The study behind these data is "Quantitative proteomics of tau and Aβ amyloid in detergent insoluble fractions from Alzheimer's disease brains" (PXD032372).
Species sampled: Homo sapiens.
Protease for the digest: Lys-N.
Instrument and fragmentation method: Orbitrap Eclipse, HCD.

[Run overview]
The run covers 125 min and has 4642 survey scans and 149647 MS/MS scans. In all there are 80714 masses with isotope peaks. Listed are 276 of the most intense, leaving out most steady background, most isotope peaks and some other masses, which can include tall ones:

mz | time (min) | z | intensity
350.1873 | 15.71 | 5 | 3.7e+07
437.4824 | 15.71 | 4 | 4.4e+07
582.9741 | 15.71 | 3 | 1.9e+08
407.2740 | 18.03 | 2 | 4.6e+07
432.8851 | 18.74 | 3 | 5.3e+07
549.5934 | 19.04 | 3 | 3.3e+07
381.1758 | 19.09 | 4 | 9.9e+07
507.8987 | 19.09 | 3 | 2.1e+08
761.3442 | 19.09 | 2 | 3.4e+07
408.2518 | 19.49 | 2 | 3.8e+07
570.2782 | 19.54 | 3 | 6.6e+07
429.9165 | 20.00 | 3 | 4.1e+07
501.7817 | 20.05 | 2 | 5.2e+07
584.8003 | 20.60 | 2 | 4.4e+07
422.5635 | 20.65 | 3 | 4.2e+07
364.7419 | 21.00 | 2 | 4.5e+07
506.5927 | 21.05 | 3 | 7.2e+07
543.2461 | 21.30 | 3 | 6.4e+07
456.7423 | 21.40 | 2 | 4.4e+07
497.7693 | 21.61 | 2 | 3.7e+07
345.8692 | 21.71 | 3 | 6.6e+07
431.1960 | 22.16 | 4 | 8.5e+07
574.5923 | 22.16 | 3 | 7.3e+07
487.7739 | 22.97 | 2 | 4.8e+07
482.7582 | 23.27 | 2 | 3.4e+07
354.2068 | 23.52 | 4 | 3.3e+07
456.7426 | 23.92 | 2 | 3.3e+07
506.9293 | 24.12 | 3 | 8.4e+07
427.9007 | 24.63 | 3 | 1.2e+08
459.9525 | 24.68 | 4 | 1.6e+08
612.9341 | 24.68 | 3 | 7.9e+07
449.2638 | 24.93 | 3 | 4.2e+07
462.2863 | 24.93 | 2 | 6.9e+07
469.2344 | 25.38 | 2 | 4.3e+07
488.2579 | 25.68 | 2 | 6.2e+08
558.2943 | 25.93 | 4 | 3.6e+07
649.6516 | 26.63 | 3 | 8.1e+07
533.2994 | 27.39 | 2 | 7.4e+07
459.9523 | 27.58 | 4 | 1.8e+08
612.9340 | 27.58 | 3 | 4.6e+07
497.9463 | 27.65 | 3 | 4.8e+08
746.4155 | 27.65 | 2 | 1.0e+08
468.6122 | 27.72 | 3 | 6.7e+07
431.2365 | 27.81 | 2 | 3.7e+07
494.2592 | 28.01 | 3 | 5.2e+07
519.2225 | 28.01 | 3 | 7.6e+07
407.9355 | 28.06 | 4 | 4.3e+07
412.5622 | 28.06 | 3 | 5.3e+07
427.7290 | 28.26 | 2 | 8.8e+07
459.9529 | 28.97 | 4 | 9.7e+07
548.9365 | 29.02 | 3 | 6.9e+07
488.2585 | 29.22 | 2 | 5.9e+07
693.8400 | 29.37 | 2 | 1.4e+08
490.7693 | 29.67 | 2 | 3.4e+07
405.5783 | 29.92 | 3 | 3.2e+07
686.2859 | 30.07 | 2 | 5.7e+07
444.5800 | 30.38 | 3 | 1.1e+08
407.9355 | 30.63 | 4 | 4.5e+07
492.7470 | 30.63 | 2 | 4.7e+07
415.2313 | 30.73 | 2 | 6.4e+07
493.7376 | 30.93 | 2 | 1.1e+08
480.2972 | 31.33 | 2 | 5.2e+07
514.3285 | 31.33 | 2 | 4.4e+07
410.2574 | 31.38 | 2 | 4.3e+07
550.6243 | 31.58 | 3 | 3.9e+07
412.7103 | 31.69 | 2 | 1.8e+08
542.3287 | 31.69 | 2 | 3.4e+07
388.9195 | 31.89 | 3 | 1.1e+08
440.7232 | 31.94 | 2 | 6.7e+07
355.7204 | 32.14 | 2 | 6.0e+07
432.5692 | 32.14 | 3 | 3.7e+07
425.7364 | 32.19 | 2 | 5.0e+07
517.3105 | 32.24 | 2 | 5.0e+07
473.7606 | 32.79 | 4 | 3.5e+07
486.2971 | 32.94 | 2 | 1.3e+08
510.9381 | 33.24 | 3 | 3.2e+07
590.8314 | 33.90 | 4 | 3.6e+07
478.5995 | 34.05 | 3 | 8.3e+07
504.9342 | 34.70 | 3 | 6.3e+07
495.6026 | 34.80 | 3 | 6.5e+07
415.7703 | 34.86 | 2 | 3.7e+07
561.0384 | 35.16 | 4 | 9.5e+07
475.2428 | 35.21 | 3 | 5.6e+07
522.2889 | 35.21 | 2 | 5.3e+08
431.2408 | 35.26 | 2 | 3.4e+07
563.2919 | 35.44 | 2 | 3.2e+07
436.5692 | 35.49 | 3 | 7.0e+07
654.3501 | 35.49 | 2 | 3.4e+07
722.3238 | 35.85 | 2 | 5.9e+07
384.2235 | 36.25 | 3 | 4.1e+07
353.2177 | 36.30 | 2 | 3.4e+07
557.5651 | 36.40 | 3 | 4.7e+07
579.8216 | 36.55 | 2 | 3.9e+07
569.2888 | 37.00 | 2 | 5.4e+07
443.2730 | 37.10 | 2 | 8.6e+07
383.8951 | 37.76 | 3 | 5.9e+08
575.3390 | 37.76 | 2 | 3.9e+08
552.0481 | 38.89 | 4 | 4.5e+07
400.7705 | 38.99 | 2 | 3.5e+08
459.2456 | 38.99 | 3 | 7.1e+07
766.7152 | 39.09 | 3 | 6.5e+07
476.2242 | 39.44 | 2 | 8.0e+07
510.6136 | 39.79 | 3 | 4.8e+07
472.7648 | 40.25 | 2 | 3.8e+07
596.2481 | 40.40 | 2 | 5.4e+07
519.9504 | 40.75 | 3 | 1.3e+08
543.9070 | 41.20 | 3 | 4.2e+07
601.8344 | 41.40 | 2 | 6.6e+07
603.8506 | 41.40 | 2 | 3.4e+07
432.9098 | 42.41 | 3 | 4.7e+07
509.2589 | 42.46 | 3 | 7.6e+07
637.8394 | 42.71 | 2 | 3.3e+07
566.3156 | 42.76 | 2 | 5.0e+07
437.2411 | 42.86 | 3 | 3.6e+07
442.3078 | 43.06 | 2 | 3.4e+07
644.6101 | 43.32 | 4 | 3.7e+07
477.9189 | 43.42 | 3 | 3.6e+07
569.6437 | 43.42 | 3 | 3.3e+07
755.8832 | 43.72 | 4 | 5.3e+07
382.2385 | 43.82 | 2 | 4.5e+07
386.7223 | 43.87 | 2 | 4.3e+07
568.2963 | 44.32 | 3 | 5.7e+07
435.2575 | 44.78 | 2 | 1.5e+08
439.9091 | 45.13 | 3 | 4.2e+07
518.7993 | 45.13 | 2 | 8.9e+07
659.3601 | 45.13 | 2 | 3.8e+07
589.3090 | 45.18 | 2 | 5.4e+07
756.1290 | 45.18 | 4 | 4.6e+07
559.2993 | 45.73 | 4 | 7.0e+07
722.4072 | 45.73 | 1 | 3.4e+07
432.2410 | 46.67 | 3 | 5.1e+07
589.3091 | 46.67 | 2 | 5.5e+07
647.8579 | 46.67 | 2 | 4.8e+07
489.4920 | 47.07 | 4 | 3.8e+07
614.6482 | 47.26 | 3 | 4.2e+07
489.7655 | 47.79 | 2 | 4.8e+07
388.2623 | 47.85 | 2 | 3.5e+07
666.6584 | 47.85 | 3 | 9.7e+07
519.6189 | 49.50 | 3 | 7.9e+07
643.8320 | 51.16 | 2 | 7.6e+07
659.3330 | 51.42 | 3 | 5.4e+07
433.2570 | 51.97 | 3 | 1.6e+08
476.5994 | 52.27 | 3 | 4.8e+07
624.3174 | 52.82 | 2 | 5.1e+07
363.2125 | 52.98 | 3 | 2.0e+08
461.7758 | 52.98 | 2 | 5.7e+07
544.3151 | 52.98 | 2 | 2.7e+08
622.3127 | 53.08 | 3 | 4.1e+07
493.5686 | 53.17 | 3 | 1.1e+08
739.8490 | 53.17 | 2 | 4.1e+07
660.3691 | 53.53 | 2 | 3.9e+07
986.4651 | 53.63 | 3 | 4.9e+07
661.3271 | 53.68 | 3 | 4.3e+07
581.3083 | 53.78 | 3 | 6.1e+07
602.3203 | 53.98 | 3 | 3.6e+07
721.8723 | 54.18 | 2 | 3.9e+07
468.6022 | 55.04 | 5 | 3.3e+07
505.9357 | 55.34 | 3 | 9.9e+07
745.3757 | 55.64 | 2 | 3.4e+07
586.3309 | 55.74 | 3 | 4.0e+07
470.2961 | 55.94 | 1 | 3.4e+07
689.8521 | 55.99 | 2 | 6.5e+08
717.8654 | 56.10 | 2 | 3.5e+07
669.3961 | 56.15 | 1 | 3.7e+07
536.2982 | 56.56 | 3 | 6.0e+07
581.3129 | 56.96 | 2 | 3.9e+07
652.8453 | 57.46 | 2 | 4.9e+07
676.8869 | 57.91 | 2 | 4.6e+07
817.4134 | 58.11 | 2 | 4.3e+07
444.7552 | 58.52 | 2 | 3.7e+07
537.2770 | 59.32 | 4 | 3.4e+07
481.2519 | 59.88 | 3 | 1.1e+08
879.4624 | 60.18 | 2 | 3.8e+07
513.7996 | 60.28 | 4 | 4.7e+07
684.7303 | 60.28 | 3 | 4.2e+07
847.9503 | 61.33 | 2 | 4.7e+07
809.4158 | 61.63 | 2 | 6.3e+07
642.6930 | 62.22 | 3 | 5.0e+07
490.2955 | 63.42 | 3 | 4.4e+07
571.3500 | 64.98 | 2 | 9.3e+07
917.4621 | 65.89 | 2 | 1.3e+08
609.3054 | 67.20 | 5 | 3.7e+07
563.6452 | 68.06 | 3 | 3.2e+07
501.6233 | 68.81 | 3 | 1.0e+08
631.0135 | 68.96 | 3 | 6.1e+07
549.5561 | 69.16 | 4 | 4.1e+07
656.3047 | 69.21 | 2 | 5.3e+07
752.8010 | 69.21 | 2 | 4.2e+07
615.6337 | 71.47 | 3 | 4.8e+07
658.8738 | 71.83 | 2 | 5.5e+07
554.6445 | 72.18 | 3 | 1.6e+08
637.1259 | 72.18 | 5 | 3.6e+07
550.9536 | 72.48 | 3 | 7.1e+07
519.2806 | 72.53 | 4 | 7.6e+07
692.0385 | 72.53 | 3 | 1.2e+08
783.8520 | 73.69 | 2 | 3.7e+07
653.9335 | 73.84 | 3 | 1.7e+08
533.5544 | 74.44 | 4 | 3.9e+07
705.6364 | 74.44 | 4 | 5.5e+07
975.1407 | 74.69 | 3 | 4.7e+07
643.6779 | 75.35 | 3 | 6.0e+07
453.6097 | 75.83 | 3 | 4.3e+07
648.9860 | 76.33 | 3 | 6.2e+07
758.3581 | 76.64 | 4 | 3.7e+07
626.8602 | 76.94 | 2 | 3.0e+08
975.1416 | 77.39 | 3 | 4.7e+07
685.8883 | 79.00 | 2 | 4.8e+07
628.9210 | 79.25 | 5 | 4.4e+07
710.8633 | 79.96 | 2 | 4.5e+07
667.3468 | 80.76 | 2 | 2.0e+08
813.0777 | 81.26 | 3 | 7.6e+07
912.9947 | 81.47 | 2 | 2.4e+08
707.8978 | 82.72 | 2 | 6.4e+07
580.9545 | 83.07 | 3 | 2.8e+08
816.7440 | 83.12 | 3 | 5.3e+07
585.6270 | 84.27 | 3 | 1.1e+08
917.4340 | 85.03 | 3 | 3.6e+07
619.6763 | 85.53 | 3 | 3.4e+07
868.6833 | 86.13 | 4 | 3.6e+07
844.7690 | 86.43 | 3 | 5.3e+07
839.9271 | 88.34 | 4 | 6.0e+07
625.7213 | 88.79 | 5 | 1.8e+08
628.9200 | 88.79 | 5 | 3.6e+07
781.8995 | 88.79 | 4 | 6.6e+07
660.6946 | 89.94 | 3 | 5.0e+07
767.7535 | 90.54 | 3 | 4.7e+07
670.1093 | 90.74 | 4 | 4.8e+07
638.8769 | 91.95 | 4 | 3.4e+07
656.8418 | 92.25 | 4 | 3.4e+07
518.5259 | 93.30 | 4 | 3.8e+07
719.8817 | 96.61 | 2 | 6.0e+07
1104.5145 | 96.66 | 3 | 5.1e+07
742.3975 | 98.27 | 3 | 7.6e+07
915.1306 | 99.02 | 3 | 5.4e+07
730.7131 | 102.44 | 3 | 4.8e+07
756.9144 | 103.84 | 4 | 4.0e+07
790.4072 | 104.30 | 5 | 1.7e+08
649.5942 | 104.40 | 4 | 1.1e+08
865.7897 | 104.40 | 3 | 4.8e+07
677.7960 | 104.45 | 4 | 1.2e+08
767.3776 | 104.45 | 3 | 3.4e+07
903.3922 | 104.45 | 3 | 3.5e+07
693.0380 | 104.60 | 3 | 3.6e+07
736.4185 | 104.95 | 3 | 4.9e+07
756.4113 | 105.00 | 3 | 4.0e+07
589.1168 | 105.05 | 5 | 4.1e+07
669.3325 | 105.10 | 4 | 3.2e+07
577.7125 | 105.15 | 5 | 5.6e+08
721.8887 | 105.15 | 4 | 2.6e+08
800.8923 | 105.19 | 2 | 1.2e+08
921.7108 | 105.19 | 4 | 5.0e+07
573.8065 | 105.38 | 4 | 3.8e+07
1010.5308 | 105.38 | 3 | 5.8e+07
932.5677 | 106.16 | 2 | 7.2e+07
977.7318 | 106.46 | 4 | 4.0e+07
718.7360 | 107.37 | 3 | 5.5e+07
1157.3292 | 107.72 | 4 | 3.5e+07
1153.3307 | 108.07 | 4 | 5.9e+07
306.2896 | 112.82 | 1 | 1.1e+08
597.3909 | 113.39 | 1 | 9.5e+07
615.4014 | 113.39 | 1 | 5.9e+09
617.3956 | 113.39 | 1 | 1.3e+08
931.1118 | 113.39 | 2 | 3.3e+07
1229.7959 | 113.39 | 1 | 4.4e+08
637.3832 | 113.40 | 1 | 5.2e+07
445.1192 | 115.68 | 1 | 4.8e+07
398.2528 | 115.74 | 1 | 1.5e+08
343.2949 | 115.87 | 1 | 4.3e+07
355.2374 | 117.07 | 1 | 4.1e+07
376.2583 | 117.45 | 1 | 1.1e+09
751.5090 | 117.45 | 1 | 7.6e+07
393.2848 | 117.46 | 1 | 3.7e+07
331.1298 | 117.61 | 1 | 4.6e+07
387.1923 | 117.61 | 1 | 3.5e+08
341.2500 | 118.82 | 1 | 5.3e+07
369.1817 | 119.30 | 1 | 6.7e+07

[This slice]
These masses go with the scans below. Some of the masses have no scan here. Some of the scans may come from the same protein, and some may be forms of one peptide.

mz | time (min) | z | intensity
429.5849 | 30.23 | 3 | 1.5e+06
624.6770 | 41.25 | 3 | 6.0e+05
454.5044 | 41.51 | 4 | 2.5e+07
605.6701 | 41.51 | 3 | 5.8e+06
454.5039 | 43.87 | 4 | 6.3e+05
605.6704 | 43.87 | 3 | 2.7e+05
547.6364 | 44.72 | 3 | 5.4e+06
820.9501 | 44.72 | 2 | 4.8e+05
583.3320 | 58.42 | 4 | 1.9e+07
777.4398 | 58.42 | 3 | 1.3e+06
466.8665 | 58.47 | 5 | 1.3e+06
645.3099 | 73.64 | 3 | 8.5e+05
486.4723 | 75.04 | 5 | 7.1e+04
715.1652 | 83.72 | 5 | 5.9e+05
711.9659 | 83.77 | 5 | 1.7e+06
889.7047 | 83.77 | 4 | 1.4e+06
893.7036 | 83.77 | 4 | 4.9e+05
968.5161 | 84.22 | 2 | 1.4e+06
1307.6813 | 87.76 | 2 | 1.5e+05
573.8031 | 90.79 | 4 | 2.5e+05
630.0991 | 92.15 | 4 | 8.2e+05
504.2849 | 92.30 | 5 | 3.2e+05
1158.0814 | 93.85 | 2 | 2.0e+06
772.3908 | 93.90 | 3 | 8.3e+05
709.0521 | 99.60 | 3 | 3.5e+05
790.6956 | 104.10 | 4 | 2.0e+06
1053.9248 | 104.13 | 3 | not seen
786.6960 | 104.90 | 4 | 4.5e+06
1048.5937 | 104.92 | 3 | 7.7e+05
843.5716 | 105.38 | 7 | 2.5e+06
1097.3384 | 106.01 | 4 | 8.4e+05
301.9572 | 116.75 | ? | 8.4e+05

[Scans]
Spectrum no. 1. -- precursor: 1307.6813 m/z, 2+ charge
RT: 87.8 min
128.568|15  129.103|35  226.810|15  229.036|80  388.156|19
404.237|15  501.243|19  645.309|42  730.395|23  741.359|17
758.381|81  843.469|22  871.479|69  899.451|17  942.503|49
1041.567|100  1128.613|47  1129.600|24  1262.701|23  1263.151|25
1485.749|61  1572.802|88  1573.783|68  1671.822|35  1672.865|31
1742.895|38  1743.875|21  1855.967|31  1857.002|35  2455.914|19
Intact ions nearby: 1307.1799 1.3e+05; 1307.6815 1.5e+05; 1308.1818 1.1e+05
Best hit: KENC[Carbamidomethyl]LILAVSPANSDLANSDALKVA selected as M+1, probability 0.90
What each peak is:
| m/z | ion |
|---|---|
| 1041.57 | b9 |
| 1572.80 | y16 |
| 758.38 | b6 |
| 871.48 | b7 |
| 1485.75 | y15 |
| 942.50 | b8 |
| 1128.61 | b10 |
| 645.31 | b5 |
| 1742.90 | y18 |
| 1671.82 | y17 |
| 1855.97 | y19 |
| 843.47 | a7 |
| 741.36 | b6-NH3 |

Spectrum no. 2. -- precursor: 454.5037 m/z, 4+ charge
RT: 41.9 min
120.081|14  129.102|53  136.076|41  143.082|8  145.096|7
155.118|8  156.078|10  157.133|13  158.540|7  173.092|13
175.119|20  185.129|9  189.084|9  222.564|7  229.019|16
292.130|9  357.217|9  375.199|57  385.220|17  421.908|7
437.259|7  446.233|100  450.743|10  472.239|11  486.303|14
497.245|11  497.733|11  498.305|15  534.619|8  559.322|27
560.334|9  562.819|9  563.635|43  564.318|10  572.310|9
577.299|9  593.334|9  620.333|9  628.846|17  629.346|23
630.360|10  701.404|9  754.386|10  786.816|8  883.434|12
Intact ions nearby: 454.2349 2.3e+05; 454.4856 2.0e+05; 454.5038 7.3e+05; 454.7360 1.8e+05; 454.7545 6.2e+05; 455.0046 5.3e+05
Best hit: KDIDGKKDITAALAAER, probability 0.99
What each peak is:
| m/z | ion |
|---|---|
| 446.23 | y4 |
| 375.20 | y3 |
| 559.32 | y5 |
| 629.35 | b12^2+ M+1 |
| 175.12 | y1 |
| 628.85 | b12^2+ |
| 472.24 | b4 |
| 630.36 | y6 |
| 450.74 | b8^2+ |
| 701.40 | y7 |
| 620.33 | b12-NH3^2+ |
| 593.33 | b11^2+ |
| 357.22 | b3 |
Likely interfering peptide: KQQLAAYQEEAERLH (4+, m/z 454.24): y1 156.08, b3 385.22, b4 498.31, y6 754.39, y7 883.43

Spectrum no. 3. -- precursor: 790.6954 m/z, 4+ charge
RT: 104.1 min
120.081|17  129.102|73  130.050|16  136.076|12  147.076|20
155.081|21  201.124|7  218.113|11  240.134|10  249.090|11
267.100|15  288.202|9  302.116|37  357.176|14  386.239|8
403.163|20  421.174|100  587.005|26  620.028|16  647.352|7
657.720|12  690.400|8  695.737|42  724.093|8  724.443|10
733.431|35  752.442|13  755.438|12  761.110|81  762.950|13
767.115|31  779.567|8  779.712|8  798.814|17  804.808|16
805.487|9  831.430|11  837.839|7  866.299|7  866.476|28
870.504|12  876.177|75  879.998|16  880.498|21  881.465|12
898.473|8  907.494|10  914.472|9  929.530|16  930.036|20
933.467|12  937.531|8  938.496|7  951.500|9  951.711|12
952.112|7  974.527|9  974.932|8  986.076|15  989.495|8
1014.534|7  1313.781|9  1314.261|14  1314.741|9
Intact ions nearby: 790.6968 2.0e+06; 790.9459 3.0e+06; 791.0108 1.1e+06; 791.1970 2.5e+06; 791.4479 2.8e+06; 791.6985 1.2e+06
Best hit: KGISPVPINLRVYSPHVLNLTLVDLPGM[Oxidation]T, probability 0.90
What each peak is:
| m/z | ion |
|---|---|
| 421.17 | y4 |
| 876.18 | b24^3+ |
| 695.74 | b19^3+ |
| 302.12 | internal-PGM[Oxidation] |
| 733.43 | b20^3+ |
| 767.12 | b21^3+ |
| 587.01 | b16^3+ |
| 880.50 | b16^2+ M+1 |
| 155.08 | internal-PG |
| 930.04 | b17^2+ M+1 |
| 403.16 | y4-H2O |
| 880.00 | b16^2+ |
| 804.81 | b22^3+ |
| 620.03 | b17^3+ |
| 929.53 | b17^2+ |
| 267.10 | y2 |
| 986.08 | b18^2+ |
| 357.18 | y4-CH4SO |
| 762.95 | b14^2+ |
| 136.08 | imm(Y) |
| 657.72 | b18^3+ |
| 249.09 | y2-H2O |
| 386.24 | b4 |
| 201.12 | internal-IS |
| 837.84 | b23^3+ |

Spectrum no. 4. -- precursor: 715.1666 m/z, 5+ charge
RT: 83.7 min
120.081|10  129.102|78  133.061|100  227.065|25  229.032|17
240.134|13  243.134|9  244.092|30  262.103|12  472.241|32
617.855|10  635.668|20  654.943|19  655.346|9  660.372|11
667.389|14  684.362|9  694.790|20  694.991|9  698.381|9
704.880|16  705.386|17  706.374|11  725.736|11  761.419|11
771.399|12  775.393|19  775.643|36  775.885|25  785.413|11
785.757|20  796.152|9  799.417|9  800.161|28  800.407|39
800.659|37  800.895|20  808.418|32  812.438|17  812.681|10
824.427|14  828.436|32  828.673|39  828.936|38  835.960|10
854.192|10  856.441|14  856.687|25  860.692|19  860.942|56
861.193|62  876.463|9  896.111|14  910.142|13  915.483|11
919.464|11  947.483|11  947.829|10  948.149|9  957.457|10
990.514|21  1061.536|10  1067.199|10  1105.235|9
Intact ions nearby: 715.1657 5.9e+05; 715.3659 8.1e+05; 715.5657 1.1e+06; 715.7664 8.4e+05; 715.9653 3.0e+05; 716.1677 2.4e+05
Best hit: KEVDPQGQRTIGVITKLDLM[Oxidation]DEGTDARDVLEN, probability 0.90
What each peak is:
| m/z | ion |
|---|---|
| 133.06 | y1 |
| 828.44 | b22^3+ |
| 472.24 | b4 |
| 244.09 | y2-H2O |
| 705.39 | b13^2+ M+1 |
| 704.88 | b13^2+ |
| 240.13 | b2-H2O |
| 262.10 | y2 |
| 785.41 | b21^3+ |
| 660.37 | b18^3+ |
| 761.42 | b14^2+ |
| 919.46 | b25^3+ |
| 655.35 | b12^2+ |

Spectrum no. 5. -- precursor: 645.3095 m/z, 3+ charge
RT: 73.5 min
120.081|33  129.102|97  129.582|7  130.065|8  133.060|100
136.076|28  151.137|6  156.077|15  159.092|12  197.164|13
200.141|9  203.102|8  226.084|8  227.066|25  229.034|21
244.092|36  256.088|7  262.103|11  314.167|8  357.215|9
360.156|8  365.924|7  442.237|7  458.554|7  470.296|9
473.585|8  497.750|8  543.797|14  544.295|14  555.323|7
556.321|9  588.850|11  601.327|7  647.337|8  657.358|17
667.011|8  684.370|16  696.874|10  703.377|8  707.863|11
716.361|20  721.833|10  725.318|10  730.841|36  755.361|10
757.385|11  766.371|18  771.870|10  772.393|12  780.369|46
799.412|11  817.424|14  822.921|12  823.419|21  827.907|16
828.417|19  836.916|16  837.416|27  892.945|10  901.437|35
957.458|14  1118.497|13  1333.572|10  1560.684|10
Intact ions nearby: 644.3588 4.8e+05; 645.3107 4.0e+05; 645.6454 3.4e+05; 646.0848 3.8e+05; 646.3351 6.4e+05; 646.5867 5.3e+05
Best hit: KLDLMDEGTDARDVLEN, probability 0.99
What each peak is:
| m/z | ion |
|---|---|
| 133.06 | y1 |
| 780.37 | b14^2+ |
| 730.84 | b13^2+ |
| 244.09 | y2-H2O |
| 901.44 | b16^2+ |
| 837.42 | b15^2+ M+1 |
| 716.36 | b6 |
| 828.42 | b15-NH3^2+ |
| 827.91 | b15-H2O^2+ |
| 836.92 | b15^2+ |
| 1118.50 | b10 |
| 262.10 | y2 |
| 771.87 | b14-NH3^2+ |
| 1333.57 | y12 |
| 721.83 | b13-H2O^2+ |
| 1560.68 | y14-NH3 |
| 357.22 | b3 |
| 470.30 | b4 |
| 360.16 | internal-DLM |
| 601.33 | b5 |
| 442.24 | internal-ARDV |

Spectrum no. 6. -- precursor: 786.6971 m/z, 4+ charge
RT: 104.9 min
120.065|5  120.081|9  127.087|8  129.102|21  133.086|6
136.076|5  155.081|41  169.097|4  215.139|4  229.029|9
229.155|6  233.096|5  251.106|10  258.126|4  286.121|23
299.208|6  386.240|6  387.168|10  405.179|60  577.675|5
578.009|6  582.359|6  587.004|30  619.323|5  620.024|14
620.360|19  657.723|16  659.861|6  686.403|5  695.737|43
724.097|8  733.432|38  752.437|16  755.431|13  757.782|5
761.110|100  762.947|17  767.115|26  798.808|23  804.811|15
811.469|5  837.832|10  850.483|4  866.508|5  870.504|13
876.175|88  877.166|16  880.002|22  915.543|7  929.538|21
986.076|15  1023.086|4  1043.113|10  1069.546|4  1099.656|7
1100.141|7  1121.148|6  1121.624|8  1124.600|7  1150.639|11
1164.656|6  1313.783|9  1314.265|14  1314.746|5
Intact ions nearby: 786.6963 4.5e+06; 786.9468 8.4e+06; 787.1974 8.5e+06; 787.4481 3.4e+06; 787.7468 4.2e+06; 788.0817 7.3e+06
Compared with scan 3, this peptide measures about 15.99 Da lighter. Recurring here: that scan's b18^2+, b18^3+, b19^3+, b20^3+, b21^3+, b22^3+, b23^3+ and b24^3+. Shifted by that mass: scan 3's y2 to 251.11, y4 to 405.18.
Best hit: KGISPVPINLRVYSPHVLNLTLVDLPGMT, probability 0.99
What each peak is:
| m/z | ion |
|---|---|
| 876.18 | b24^3+ |
| 405.18 | y4 |
| 695.74 | b19^3+ |
| 155.08 | internal-PG |
| 733.43 | b20^3+ |
| 587.00 | b16^3+ |
| 767.12 | b21^3+ |
| 286.12 | internal-PGM |
| 880.00 | b16^2+ |
| 929.54 | b17^2+ |
| 620.36 | b17^3+ M+1 |
| 762.95 | b14^2+ |
| 657.72 | b18^3+ |
| 986.08 | b18^2+ |
| 804.81 | b22^3+ |
| 620.02 | b17^3+ |
| 387.17 | y4-H2O |
| 251.11 | y2 |
| 837.83 | b23^3+ |
| 127.09 | internal-PG-CO |
| 386.24 | b4 |
| 582.36 | b6 |
| 299.21 | b3 |
| 136.08 | imm(Y) |
| 120.07 | y1 |
| 811.47 | b15^2+ |
| 233.10 | y2-H2O |
| 215.14 | internal-LT |
| 169.10 | b2-NH3 |

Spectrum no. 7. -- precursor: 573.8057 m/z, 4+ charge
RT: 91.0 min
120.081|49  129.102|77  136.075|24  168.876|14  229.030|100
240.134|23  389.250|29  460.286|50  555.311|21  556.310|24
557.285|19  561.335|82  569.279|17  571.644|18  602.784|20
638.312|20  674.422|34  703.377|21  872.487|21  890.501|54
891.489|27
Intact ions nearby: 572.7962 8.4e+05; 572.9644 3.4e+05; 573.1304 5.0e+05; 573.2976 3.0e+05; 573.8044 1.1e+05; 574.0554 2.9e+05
Best hit: KEPSIKC[Carbamidomethyl]VDM[Oxidation]VVSELTATIR, probability 0.90
What each peak is:
| m/z | ion |
|---|---|
| 561.34 | y5 |
| 890.50 | y8 |
| 460.29 | y4 |
| 674.42 | y6 |
| 389.25 | y3 |
| 240.13 | b2-H2O |
| 872.49 | y8-H2O |
| 555.31 | b5 |
| 602.78 | b10^2+ |

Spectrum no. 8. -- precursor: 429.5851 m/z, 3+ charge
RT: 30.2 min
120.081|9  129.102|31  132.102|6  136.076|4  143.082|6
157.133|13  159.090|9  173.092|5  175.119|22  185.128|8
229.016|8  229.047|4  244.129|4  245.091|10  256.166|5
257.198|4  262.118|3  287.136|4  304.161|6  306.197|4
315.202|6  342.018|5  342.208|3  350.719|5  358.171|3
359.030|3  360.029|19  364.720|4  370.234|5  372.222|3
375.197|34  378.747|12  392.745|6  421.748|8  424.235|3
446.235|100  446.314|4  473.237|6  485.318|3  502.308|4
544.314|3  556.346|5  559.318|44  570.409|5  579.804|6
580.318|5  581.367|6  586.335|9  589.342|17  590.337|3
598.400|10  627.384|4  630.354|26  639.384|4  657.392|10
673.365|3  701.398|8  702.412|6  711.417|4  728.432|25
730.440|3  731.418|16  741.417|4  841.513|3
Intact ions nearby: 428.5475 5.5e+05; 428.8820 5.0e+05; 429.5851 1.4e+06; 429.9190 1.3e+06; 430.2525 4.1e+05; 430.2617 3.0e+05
Relative to scan 2, this peptide measures about 528.25 Da lighter. Recurring here: scan 2's y1, y3, y4, y5, y6 and y7. Shifted by that mass, divided by the ion's charge: scan 2's b12^2+ to 364.72 (b7^2+ here).
Best hit: KKDITAALAAER, probability 0.99
What each peak is:
| m/z | ion |
|---|---|
| 446.24 | y4 |
| 559.32 | y5 |
| 375.20 | y3 |
| 129.10 | b2^2+ |
| 630.35 | y6 |
| 728.43 | b7 |
| 175.12 | y1 |
| 157.13 | internal-AL-CO |
| 657.39 | b6 |
| 185.13 | internal-AL |
| 701.40 | y7 |
| 304.16 | y2 |
| 143.08 | internal-AA |
| 173.09 | internal-TA |
| 256.17 | internal-AAL |
| 244.13 | internal-KD |
| 639.38 | b6-H2O |
| 257.20 | b2 |
| 364.72 | b7^2+ |
| 287.14 | y2-NH3 |
| 841.51 | b8 |
| 358.17 | y3-NH3 |
| 372.22 | b3 |

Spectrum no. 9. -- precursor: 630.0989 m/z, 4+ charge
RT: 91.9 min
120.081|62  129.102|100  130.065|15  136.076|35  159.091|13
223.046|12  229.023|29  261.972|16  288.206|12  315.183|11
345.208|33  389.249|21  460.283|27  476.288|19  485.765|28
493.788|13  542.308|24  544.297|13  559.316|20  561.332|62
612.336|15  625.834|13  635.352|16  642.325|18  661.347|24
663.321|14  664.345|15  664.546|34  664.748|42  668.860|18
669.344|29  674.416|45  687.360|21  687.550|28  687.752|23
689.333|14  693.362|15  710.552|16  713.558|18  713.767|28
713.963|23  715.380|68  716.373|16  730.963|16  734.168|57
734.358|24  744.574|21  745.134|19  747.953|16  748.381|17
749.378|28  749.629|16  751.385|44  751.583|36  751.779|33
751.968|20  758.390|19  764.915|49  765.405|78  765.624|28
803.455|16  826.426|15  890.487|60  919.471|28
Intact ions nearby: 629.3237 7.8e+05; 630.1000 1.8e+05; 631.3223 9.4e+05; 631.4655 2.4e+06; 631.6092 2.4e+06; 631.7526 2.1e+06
Relative to scan 7, the neutral mass is about 225.17 Da heavier. Recurring here: scan 7's y3, y4, y5, y6 and y8. Moved by the same mass, divided by the ion's charge: scan 7's b10^2+ to 715.38 (b12^2+ here).
Best hit: KLKEPSIKC[Carbamidomethyl]VDMVVSELTATIR, probability 0.90
What each peak is:
| m/z | ion |
|---|---|
| 715.38 | b12^2+ |
| 561.33 | y5 |
| 890.49 | y8 |
| 764.92 | b13^2+ |
| 674.42 | y6 |
| 460.28 | y4 |
| 389.25 | y3 |
| 803.46 | y7 |
| 612.34 | y16^3+ |
| 625.83 | p-NH3^4+ |
| 288.21 | y2 |

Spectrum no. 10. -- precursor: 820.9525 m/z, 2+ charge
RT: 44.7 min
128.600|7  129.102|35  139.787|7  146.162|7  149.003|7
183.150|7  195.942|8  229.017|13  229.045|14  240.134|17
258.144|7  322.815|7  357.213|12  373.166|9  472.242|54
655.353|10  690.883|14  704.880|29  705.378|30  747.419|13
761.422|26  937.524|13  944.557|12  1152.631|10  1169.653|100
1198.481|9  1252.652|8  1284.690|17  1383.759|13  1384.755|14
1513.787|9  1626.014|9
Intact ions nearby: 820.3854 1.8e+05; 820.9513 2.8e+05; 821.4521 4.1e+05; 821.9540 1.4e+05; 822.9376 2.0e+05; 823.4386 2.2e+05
Relative to scan 4, this peptide measures about 1930.91 Da lighter. The peaks in common include that scan's b4, b12^2+, b13^2+ and b14^2+.
Best hit: KEVDPQGQRTIGVIT, probability 0.99
What each peak is:
| m/z | ion |
|---|---|
| 1169.65 | y11 |
| 472.24 | b4 |
| 705.38 | b13^2+ M+1 |
| 704.88 | b13^2+ |
| 761.42 | b14^2+ |
| 1284.69 | y12 |
| 240.13 | b2-H2O |
| 1384.76 | y13 M+1 |
| 1383.76 | y13 |
| 357.21 | b3 |
| 944.56 | y9 |
| 1152.63 | y11-NH3 |
| 655.35 | b12^2+ |
| 1252.65 | b11 |
| 258.14 | b2 |

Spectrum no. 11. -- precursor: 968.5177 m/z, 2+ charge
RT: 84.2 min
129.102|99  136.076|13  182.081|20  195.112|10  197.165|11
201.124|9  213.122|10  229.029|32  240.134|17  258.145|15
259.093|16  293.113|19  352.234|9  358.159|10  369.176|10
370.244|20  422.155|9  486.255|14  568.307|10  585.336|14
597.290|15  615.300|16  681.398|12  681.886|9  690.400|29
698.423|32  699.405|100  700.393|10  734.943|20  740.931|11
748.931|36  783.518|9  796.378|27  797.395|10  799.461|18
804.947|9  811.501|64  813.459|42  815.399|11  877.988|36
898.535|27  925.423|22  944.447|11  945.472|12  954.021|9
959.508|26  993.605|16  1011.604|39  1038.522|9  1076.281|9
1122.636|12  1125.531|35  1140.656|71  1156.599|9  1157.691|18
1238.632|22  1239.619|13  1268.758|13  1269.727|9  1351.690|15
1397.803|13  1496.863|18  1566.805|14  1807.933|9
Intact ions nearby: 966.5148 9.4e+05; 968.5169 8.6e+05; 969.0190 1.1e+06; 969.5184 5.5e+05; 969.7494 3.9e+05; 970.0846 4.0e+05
Best hit: KLQSQLLSLEKEVEEY, probability 0.50; or KLQSQLLSIEKEVEEY, probability 0.50
I/L variants: identical fragment masses.
What each peak is, assuming the first:
| m/z | ion |
|---|---|
| 699.41 | b12^2+ |
| 1140.66 | b10 |
| 811.50 | b7 |
| 813.46 | b14^2+ |
| 1011.60 | b9 |
| 748.93 | b13^2+ |
| 877.99 | b15^2+ |
| 1125.53 | y9 |
| 698.42 | b6 |
| 690.40 | b12-H2O^2+ |
| 796.38 | y6 |
| 898.54 | b8 |
| 959.51 | p-H2O^2+ |
| 1238.63 | y10 |
| 925.42 | y7 |
| 370.24 | b3 |
| 182.08 | y1 |
| 293.11 | y2-H2O |
| 1496.86 | b13 |
| 240.13 | internal-EK-H2O |
| 993.61 | b9-H2O |
| 259.09 | internal-EE |
| 1351.69 | y11 |
| 258.15 | internal-EK |
| 585.34 | b5 |
| 486.26 | internal-EKEV |
| 1566.81 | y13 |
| 1397.80 | b12 |
| 136.08 | imm(Y) |
| 1268.76 | b11 |
| 1122.64 | b10-H2O |
| 681.40 | b6-NH3 |
| 568.31 | b5-NH3 |
| 358.16 | internal-EVE |
| 1807.93 | y15 |
| 422.16 | y3-H2O |
| 804.95 | b14-NH3^2+ |
| 201.12 | internal-LS |
| 352.23 | b3-H2O |

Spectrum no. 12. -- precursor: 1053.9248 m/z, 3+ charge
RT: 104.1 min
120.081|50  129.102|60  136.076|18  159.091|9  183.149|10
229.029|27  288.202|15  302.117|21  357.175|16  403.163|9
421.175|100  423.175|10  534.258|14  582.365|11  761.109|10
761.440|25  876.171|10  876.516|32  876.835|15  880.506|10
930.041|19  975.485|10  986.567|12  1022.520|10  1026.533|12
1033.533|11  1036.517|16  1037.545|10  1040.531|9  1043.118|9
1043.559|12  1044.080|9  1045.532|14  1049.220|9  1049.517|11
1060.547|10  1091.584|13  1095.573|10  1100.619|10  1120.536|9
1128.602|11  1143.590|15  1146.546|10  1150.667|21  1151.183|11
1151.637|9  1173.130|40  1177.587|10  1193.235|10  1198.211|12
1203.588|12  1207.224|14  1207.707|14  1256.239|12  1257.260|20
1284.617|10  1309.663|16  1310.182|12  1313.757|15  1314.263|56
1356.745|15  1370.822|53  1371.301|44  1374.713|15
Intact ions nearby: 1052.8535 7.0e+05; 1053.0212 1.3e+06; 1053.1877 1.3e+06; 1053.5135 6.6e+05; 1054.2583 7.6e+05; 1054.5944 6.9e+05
Best hit: KGISPVPINLRVYSPHVLNLTLVDLPGM[Oxidation]T, probability 0.60; or another sequence or form, probability 0.40
What each peak is:
| m/z | ion |
|---|---|
| 421.18 | y4 |
| 136.08 | imm(Y) |
| 357.18 | y4-CH4SO |
| 1313.76 | b24^2+ |
| 534.26 | y5 |
| 1256.24 | b23^2+ |
| 582.37 | b6 |
| 403.16 | y4-H2O |

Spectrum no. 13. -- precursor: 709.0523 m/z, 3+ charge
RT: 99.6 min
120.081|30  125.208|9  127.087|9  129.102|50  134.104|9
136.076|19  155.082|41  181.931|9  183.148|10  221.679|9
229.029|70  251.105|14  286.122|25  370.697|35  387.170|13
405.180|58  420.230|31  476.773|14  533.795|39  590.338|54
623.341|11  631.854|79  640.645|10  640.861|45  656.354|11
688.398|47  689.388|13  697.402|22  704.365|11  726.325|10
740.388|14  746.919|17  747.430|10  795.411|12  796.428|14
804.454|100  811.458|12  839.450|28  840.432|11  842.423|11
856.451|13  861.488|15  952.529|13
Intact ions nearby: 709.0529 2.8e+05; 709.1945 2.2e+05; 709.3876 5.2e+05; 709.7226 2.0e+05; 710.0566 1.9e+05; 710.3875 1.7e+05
Against scan 6, the neutral mass is about 1018.62 Da lighter. Recurring here: scan 6's y2 and y4. Moved by the same mass, divided by the ion's charge: scan 6's b16^2+ to 370.70 (b6^2+ here), b17^2+ to 420.23 (b7^2+ here), b18^2+ to 476.77 (b8^2+ here).
Best hit: RVYSPHVLNLTLVDLPGMT, probability 0.99
What each peak is:
| m/z | ion |
|---|---|
| 804.45 | b14^2+ |
| 631.85 | b11-H2O^2+ |
| 405.18 | y4 |
| 590.34 | b10^2+ |
| 688.40 | b12-H2O^2+ |
| 640.86 | b11^2+ |
| 155.08 | internal-PG |
| 533.80 | b9^2+ |
| 370.70 | b6^2+ |
| 420.23 | b7^2+ |
| 120.08 | b2-NH3^2+ |
| 839.45 | b7 |
| 286.12 | internal-PGM |
| 697.40 | b12^2+ |
| 136.08 | imm(Y) |
| 740.39 | b6 |
| 251.11 | y2 |
| 476.77 | b8^2+ |
| 387.17 | y4-H2O |
| 952.53 | b8 |
| 811.46 | a7 |
| 127.09 | internal-PG-CO |

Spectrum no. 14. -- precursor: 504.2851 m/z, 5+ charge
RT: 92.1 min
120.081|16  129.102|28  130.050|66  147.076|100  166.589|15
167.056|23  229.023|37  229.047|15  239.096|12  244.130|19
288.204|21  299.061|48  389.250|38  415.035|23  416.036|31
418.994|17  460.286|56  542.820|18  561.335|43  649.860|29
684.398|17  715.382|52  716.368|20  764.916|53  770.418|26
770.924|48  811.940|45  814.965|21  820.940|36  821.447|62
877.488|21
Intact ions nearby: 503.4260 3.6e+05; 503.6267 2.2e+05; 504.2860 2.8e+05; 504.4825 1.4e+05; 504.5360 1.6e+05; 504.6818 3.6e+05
The same neutral mass as scan 9, at another charge and at about the same time. Recurring here: that scan's b12^2+, b13^2+, y2, y3, y4 and y5.
Best hit: KLKEPSIKC[Carbamidomethyl]VDMVVSELTATIR, probability 0.90
What each peak is:
| m/z | ion |
|---|---|
| 460.29 | y4 |
| 764.92 | b13^2+ |
| 715.38 | b12^2+ |
| 561.34 | y5 |
| 389.25 | y3 |
| 649.86 | b11^2+ |
| 288.20 | y2 |
| 542.82 | b9^2+ |

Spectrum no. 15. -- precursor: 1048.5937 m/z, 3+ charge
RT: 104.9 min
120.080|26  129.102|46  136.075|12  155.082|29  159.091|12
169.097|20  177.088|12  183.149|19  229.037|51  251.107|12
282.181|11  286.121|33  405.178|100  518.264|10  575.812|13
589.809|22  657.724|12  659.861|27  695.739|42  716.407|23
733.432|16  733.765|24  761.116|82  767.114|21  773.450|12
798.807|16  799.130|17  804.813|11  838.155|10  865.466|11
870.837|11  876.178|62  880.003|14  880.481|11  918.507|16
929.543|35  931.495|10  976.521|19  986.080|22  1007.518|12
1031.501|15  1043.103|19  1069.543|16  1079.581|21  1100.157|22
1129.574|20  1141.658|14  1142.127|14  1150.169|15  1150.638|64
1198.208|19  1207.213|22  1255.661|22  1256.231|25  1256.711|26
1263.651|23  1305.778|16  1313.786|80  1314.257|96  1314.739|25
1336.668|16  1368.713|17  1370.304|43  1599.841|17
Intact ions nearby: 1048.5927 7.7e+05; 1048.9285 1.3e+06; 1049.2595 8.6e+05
Same neutral mass as scan 6, at another charge and at about the same time. Shared peaks include scan 6's b16^2+, b17^2+, b18^2+, y2 and y4.
Best hit: KGISPVPINLRVYSPHVLNLTLVDLPGMT, probability 0.90
What each peak is:
| m/z | ion |
|---|---|
| 405.18 | y4 |
| 1370.30 | b25^2+ |
| 929.54 | b17^2+ |
| 286.12 | internal-PGM |
| 1256.23 | b23^2+ |
| 986.08 | b18^2+ |
| 169.10 | b2-NH3 |
| 1043.10 | b19^2+ |
| 1198.21 | b22-NH3^2+ |
| 976.52 | y18-NH3^2+ |
| 1150.17 | b21^2+ |
| 880.00 | b16^2+ |
| 1141.66 | b21-NH3^2+ |
| 251.11 | y2 |
| 136.08 | imm(Y) |
| 282.18 | b3-NH3 |
| 518.26 | y5 |

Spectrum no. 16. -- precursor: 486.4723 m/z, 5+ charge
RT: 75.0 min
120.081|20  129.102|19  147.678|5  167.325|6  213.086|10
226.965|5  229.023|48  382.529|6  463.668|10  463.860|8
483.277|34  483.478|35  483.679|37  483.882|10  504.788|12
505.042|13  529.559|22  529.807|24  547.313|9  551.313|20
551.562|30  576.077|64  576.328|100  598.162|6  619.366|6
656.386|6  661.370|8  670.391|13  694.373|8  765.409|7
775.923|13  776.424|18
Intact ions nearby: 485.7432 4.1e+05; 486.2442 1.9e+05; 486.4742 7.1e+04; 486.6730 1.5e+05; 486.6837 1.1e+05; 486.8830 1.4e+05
Best hit: KNIHGIRTGLFTPDLAFEATVK, probability 0.60; or another sequence or form, probability 0.40
What each peak is:
| m/z | ion |
|---|---|
| 120.08 | imm(F) |
| 129.10 | y1-H2O |
| 776.42 | b14^2+ M+1 |
| 775.92 | b14^2+ |
| 547.31 | y5 |
| 694.37 | y6 |
| 661.37 | b12-NH3^2+ |
| 765.41 | y7 |
| 619.37 | b11^2+ |

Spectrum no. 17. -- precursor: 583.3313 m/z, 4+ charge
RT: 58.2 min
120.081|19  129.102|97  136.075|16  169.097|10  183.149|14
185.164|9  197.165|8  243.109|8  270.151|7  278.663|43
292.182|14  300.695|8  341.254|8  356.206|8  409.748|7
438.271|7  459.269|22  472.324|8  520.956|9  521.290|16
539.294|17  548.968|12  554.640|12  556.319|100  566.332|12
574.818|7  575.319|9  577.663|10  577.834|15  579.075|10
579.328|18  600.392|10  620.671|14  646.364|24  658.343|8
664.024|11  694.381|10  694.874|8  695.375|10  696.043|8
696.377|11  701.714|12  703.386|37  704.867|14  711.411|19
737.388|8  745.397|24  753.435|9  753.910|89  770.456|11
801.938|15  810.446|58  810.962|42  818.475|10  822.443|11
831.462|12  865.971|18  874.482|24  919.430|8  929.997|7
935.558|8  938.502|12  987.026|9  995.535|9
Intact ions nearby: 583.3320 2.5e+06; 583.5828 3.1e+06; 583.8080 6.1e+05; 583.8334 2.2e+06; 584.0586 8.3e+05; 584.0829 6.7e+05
Best hit: KVLNQQLTNHIRDTLPGLRN, probability 0.99
What each peak is:
| m/z | ion |
|---|---|
| 556.32 | y5 |
| 753.91 | y13^2+ |
| 810.45 | y14^2+ |
| 278.66 | y5^2+ |
| 703.39 | y12^2+ |
| 745.40 | y13-NH3^2+ |
| 646.36 | y11^2+ |
| 874.48 | y15^2+ |
| 459.27 | y4 |
| 711.41 | b6 |
| 865.97 | y15-NH3^2+ |
| 579.33 | p-NH3^4+ M+1 |
| 539.29 | y5-NH3 |
| 521.29 | y9^2+ |
| 577.83 | y10^2+ |
| 801.94 | y14-NH3^2+ |
| 292.18 | b5^2+ |
| 701.71 | y18^3+ |
| 831.46 | b14^2+ |
| 566.33 | b5-NH3 |
| 938.50 | y16^2+ |
| 554.64 | b14^3+ |
| 822.44 | b14-H2O^2+ |
| 770.46 | y7 |
| 664.02 | y17^3+ |
| 579.08 | p-NH3^4+ |
| 695.38 | y12-NH3^2+ M+1 |
| 694.38 | b6-NH3 |
| 995.54 | y17^2+ |
| 987.03 | y17-NH3^2+ |
| 520.96 | b13^3+ |
| 753.44 | y7-NH3 |
| 341.25 | b3 |
| 694.87 | y12-NH3^2+ |
| 243.11 | internal-NQ |
| 356.21 | b6^2+ |
| 270.15 | y5-NH3^2+ |
| 930.00 | y16-NH3^2+ |
| 438.27 | b4-NH3 |

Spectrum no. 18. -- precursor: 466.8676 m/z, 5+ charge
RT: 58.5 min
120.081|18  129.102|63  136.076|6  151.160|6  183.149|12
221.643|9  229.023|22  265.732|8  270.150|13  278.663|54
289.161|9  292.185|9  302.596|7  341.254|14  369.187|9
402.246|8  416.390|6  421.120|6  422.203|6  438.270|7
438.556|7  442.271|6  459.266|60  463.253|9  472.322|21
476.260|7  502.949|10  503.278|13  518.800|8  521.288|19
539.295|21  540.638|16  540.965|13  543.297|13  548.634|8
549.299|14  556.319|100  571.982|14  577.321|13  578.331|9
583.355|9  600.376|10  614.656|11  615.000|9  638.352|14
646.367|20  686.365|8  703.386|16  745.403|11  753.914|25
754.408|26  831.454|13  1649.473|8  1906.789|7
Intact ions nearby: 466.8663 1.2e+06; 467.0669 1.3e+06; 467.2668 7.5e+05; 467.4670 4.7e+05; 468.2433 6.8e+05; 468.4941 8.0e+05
Same neutral mass as scan 17, in a different charge state and at about the same time. The peaks in common include that scan's b14^2+, y4, y5, y5^2+, y9^2+, y11^2+, y12^2+ and y13^2+.
Best hit: KVLNQQLTNHIRDTLPGLRN, probability 0.99
What each peak is:
| m/z | ion |
|---|---|
| 556.32 | y5 |
| 459.27 | y4 |
| 278.66 | y5^2+ |
| 754.41 | y13^2+ M+1 |
| 753.91 | y13^2+ |
| 539.30 | y5-NH3 |
| 646.37 | y11^2+ |
| 521.29 | y9^2+ |
| 703.39 | y12^2+ |
| 540.64 | y14^3+ |
| 341.25 | b3 |
| 831.45 | b14^2+ |
| 270.15 | y5-NH3^2+ |
| 745.40 | y13-NH3^2+ |
| 502.95 | y13^3+ |
| 292.19 | b5^2+ |
| 289.16 | y2 |
| 583.36 | b5 |
| 402.25 | y3 |
| 438.27 | b4-NH3 |

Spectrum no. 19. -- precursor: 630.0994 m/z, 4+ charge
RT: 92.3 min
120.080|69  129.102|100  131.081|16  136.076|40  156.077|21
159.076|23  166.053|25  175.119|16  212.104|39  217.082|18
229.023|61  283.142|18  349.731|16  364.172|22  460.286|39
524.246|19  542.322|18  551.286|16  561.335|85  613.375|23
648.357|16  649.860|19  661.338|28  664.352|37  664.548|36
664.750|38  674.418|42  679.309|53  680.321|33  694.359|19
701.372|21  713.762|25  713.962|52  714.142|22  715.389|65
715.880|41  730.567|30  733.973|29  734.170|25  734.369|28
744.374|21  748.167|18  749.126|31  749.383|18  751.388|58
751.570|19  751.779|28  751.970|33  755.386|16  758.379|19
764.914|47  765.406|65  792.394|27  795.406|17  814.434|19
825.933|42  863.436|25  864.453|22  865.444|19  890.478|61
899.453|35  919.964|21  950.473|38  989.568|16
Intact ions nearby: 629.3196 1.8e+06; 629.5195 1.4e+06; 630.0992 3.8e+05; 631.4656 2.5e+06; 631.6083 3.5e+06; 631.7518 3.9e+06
Same precursor as scan 9 and at about the same time. Shared peaks include that scan's b12^2+, b13^2+, y4, y5, y6 and y8.
Best hit: KLKEPSIKC[Carbamidomethyl]VDMVVSELTATIR, probability 0.90
What each peak is:
| m/z | ion |
|---|---|
| 561.34 | y5 |
| 715.39 | b12^2+ |
| 890.48 | y8 |
| 764.91 | b13^2+ |
| 674.42 | y6 |
| 460.29 | y4 |
| 649.86 | b11^2+ |
| 814.43 | b14^2+ |
| 989.57 | y9 |
| 175.12 | y1 |

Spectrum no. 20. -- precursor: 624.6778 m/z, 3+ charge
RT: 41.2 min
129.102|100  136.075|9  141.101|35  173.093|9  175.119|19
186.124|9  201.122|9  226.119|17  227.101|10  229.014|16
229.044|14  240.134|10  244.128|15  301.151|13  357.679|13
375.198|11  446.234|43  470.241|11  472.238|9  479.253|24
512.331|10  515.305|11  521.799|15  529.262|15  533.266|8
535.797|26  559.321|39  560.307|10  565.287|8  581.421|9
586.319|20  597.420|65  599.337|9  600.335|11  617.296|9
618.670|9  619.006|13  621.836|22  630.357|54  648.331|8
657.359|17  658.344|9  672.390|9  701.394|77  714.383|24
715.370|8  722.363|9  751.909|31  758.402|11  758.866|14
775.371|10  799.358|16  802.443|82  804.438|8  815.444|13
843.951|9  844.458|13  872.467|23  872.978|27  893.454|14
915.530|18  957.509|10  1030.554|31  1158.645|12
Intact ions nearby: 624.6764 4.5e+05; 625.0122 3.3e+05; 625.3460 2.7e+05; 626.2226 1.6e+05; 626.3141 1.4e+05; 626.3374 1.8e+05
Against scan 2, the neutral mass is about 57.03 Da heavier. Recurring here: that scan's b4, y1, y3, y4, y5, y6 and y7. Moved by the same mass, divided by the ion's charge: that scan's b8^2+ to 479.25, b11^2+ to 621.84, b12^2+ to 657.36.
Best hit: KDIDGK[Carbamidomethyl]KDITAALAAER, probability 0.60; or KDID[Carbamidomethyl]GKKDITAALAAER, probability 0.25; or another sequence or form, probability 0.15
These differ only in where the modification sits.
What each peak is, assuming the first:
| m/z | ion |
|---|---|
| 802.44 | y8 |
| 701.39 | y7 |
| 630.36 | y6 |
| 446.23 | y4 |
| 559.32 | y5 |
| 1030.55 | y10 |
| 535.80 | b9^2+ |
| 479.25 | b8^2+ |
| 714.38 | b6 |
| 872.47 | y16^2+ |
| 621.84 | b11^2+ |
| 586.32 | b10^2+ |
| 175.12 | y1 |
| 915.53 | y9 |
| 657.36 | b12^2+ |
| 226.12 | b2-H2O |
| 244.13 | b2 |
| 529.26 | b5 |
| 619.01 | p-NH3^3+ |
| 1158.65 | y11 |
| 758.40 | y14^2+ |
| 470.24 | b8-H2O^2+ |
| 375.20 | y3 |
| 957.51 | b8 |
| 227.10 | b2-NH3 |
| 618.67 | p-H2O^3+ |
| 173.09 | internal-TA |
| 472.24 | b4 |
| 672.39 | y12^2+ |

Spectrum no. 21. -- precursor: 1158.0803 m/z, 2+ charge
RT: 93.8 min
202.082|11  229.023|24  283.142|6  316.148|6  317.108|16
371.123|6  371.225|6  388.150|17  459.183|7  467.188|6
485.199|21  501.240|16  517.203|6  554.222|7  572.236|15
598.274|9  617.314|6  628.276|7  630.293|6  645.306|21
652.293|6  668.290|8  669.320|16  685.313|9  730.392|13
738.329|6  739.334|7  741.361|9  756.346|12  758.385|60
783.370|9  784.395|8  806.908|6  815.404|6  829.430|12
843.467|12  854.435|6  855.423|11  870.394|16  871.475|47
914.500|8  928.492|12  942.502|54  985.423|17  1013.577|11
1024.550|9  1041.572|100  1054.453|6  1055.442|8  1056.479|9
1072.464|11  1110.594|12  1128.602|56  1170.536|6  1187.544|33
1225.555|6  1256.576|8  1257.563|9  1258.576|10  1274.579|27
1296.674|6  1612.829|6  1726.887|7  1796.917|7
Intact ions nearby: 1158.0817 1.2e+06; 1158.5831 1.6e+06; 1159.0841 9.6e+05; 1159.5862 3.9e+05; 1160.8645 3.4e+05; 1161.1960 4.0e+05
Best hit: KENC[Carbamidomethyl]LILAVSPANSDLANSDAL, probability 0.90
What each peak is:
| m/z | ion |
|---|---|
| 1041.57 | b9 |
| 758.39 | b6 |
| 1128.60 | b10 |
| 942.50 | b8 |
| 871.48 | b7 |
| 1187.54 | y12 |
| 1274.58 | y13 |
| 485.20 | internal-PANSD |
| 645.31 | b5 |
| 317.11 | internal-NSD |
| 501.24 | y5-H2O |
| 730.39 | a6 |
| 843.47 | a7 |
| 1110.59 | b10-H2O |
| 1013.58 | a9 |
| 202.08 | internal-NS |
| 1258.58 | y13-NH3 M+1 |
| 1024.55 | b9-NH3 |
| 1257.56 | y13-NH3 |
| 741.36 | b6-NH3 |
| 1256.58 | y13-H2O |
| 628.28 | b5-NH3 |
| 1796.92 | b17 |
| 1170.54 | y12-NH3 |
| 1296.67 | b12 |
| 854.44 | b7-NH3 |
| 1612.83 | b15 |
| 806.91 | b15^2+ |
| 517.20 | internal-ENC[Carbamidomethyl]L |
| 371.23 | internal-LAVS |
| 316.15 | internal-SDL |

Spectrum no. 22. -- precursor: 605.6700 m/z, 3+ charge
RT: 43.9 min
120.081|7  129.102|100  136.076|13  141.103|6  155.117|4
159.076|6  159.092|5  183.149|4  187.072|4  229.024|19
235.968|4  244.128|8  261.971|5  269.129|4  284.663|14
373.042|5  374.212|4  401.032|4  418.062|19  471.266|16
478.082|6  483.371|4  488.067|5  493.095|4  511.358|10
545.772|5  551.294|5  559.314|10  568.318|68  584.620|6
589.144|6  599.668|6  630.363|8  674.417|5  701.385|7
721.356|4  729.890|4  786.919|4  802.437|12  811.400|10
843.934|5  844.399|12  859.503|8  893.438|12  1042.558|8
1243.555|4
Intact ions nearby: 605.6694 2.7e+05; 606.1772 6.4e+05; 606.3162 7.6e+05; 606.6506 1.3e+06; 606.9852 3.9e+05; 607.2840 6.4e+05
Compared with scan 8, the neutral mass is about 528.25 Da heavier. The peaks in common include scan 8's y5, y6 and y7.
Best hit: KDIDGKKDITAALAAER, probability 0.90
What each peak is:
| m/z | ion |
|---|---|
| 802.44 | y8 |
| 559.31 | y5 |
| 244.13 | b2 |
| 630.36 | y6 |
| 701.39 | y7 |
| 599.67 | p-H2O^3+ |
| 843.93 | y16^2+ |
| 729.89 | y14^2+ |

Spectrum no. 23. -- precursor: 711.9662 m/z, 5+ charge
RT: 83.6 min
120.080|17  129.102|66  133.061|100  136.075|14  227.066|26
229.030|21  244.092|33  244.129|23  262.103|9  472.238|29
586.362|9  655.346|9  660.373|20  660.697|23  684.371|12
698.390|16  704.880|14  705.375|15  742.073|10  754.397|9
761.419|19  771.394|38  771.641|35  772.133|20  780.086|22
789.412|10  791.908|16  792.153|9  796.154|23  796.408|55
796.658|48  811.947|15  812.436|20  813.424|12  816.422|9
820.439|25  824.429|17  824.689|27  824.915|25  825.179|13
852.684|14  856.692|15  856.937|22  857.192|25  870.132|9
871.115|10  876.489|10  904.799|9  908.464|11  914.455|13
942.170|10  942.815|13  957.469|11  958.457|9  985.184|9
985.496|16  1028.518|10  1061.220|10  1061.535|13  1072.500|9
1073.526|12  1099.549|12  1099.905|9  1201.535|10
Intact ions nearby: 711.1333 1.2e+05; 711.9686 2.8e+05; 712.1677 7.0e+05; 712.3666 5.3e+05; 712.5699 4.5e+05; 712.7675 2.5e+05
Against scan 4, this peptide measures about 16.00 Da lighter. The peaks in common include scan 4's b4, b12^2+, b13^2+, b14^2+, b18^3+, y1 and y2. Shifted by that mass, divided by the ion's charge: scan 4's b21^3+ to 780.09.
Best hit: KEVDPQGQRTIGVITKLDLMDEGTDARDVLEN, probability 0.90
What each peak is:
| m/z | ion |
|---|---|
| 133.06 | y1 |
| 244.09 | y2-H2O |
| 472.24 | b4 |
| 780.09 | b21^3+ |
| 660.37 | b18^3+ |
| 761.42 | b14^2+ |
| 811.95 | b15^2+ |
| 704.88 | b13^2+ |
| 1201.54 | y11-NH3 |
| 1061.22 | b29^3+ |
| 262.10 | y2 |
| 1072.50 | y10-NH3 |
| 958.46 | y17-H2O^2+ |
| 816.42 | y7 |
| 655.35 | b12^2+ |

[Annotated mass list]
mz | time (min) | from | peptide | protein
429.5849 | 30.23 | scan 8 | KKDITAALAAER | DNM1
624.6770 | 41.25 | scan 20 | KDIDGK[Carbamidomethyl]KDITAALAAER (site uncertain) | DNM1
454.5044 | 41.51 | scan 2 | KDIDGKKDITAALAAER | DNM1
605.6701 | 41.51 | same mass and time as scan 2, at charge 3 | KDIDGKKDITAALAAER | DNM1
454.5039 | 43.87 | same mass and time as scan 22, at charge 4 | KDIDGKKDITAALAAER | DNM1
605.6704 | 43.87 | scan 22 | KDIDGKKDITAALAAER | DNM1
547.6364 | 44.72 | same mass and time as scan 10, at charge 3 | KEVDPQGQRTIGVIT | DNM1
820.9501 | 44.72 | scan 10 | KEVDPQGQRTIGVIT | DNM1
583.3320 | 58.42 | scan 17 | KVLNQQLTNHIRDTLPGLRN | DNM1
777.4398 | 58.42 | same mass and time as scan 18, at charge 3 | KVLNQQLTNHIRDTLPGLRN | DNM1
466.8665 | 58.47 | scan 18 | KVLNQQLTNHIRDTLPGLRN | DNM1
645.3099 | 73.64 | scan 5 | KLDLMDEGTDARDVLEN | DNM1 (or a close relative)
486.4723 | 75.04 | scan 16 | KNIHGIRTGLFTPDLAFEATVK (uncertain) | a variant or close relative of DNM1, if the peptide is right
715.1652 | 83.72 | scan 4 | KEVDPQGQRTIGVITKLDLM[Oxidation]DEGTDARDVLEN | DNM1
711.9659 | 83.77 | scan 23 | KEVDPQGQRTIGVITKLDLMDEGTDARDVLEN | DNM1
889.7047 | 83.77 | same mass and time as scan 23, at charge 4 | KEVDPQGQRTIGVITKLDLMDEGTDARDVLEN | DNM1
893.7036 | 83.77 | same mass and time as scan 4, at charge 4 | KEVDPQGQRTIGVITKLDLM[Oxidation]DEGTDARDVLEN | DNM1
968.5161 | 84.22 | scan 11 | KLQSQLLSLEKEVEEY (I or L uncertain) | DNM1 (or a close relative)
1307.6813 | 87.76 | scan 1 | KENC[Carbamidomethyl]LILAVSPANSDLANSDALKVA selected as M+1 | DNM1
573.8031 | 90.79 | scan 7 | KEPSIKC[Carbamidomethyl]VDM[Oxidation]VVSELTATIR | a variant or close relative of DNM1
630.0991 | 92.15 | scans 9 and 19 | KLKEPSIKC[Carbamidomethyl]VDMVVSELTATIR | a variant or close relative of DNM1
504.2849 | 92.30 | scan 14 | KLKEPSIKC[Carbamidomethyl]VDMVVSELTATIR | a variant or close relative of DNM1
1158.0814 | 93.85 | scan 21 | KENC[Carbamidomethyl]LILAVSPANSDLANSDAL | DNM1
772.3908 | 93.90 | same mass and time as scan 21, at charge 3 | KENC[Carbamidomethyl]LILAVSPANSDLANSDAL | DNM1
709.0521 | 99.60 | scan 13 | RVYSPHVLNLTLVDLPGMT | DNM1
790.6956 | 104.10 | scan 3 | KGISPVPINLRVYSPHVLNLTLVDLPGM[Oxidation]T | DNM1
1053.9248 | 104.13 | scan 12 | KGISPVPINLRVYSPHVLNLTLVDLPGM[Oxidation]T (uncertain) | DNM1, if the peptide is right
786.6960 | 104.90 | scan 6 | KGISPVPINLRVYSPHVLNLTLVDLPGMT | DNM1
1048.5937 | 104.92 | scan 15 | KGISPVPINLRVYSPHVLNLTLVDLPGMT | DNM1
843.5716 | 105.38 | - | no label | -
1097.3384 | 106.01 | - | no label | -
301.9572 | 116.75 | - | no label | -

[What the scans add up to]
- Scans 1, 2, 3, 4, 5, 6, 7, 8, 9, 10, 11, 13, 14, 15, 17, 18, 19, 20, 21, 22 and 23: 13 peptides of Dynamin-1 (DNM1, Q05193) or of its close relatives. Scans 12 and 16 may belong here too.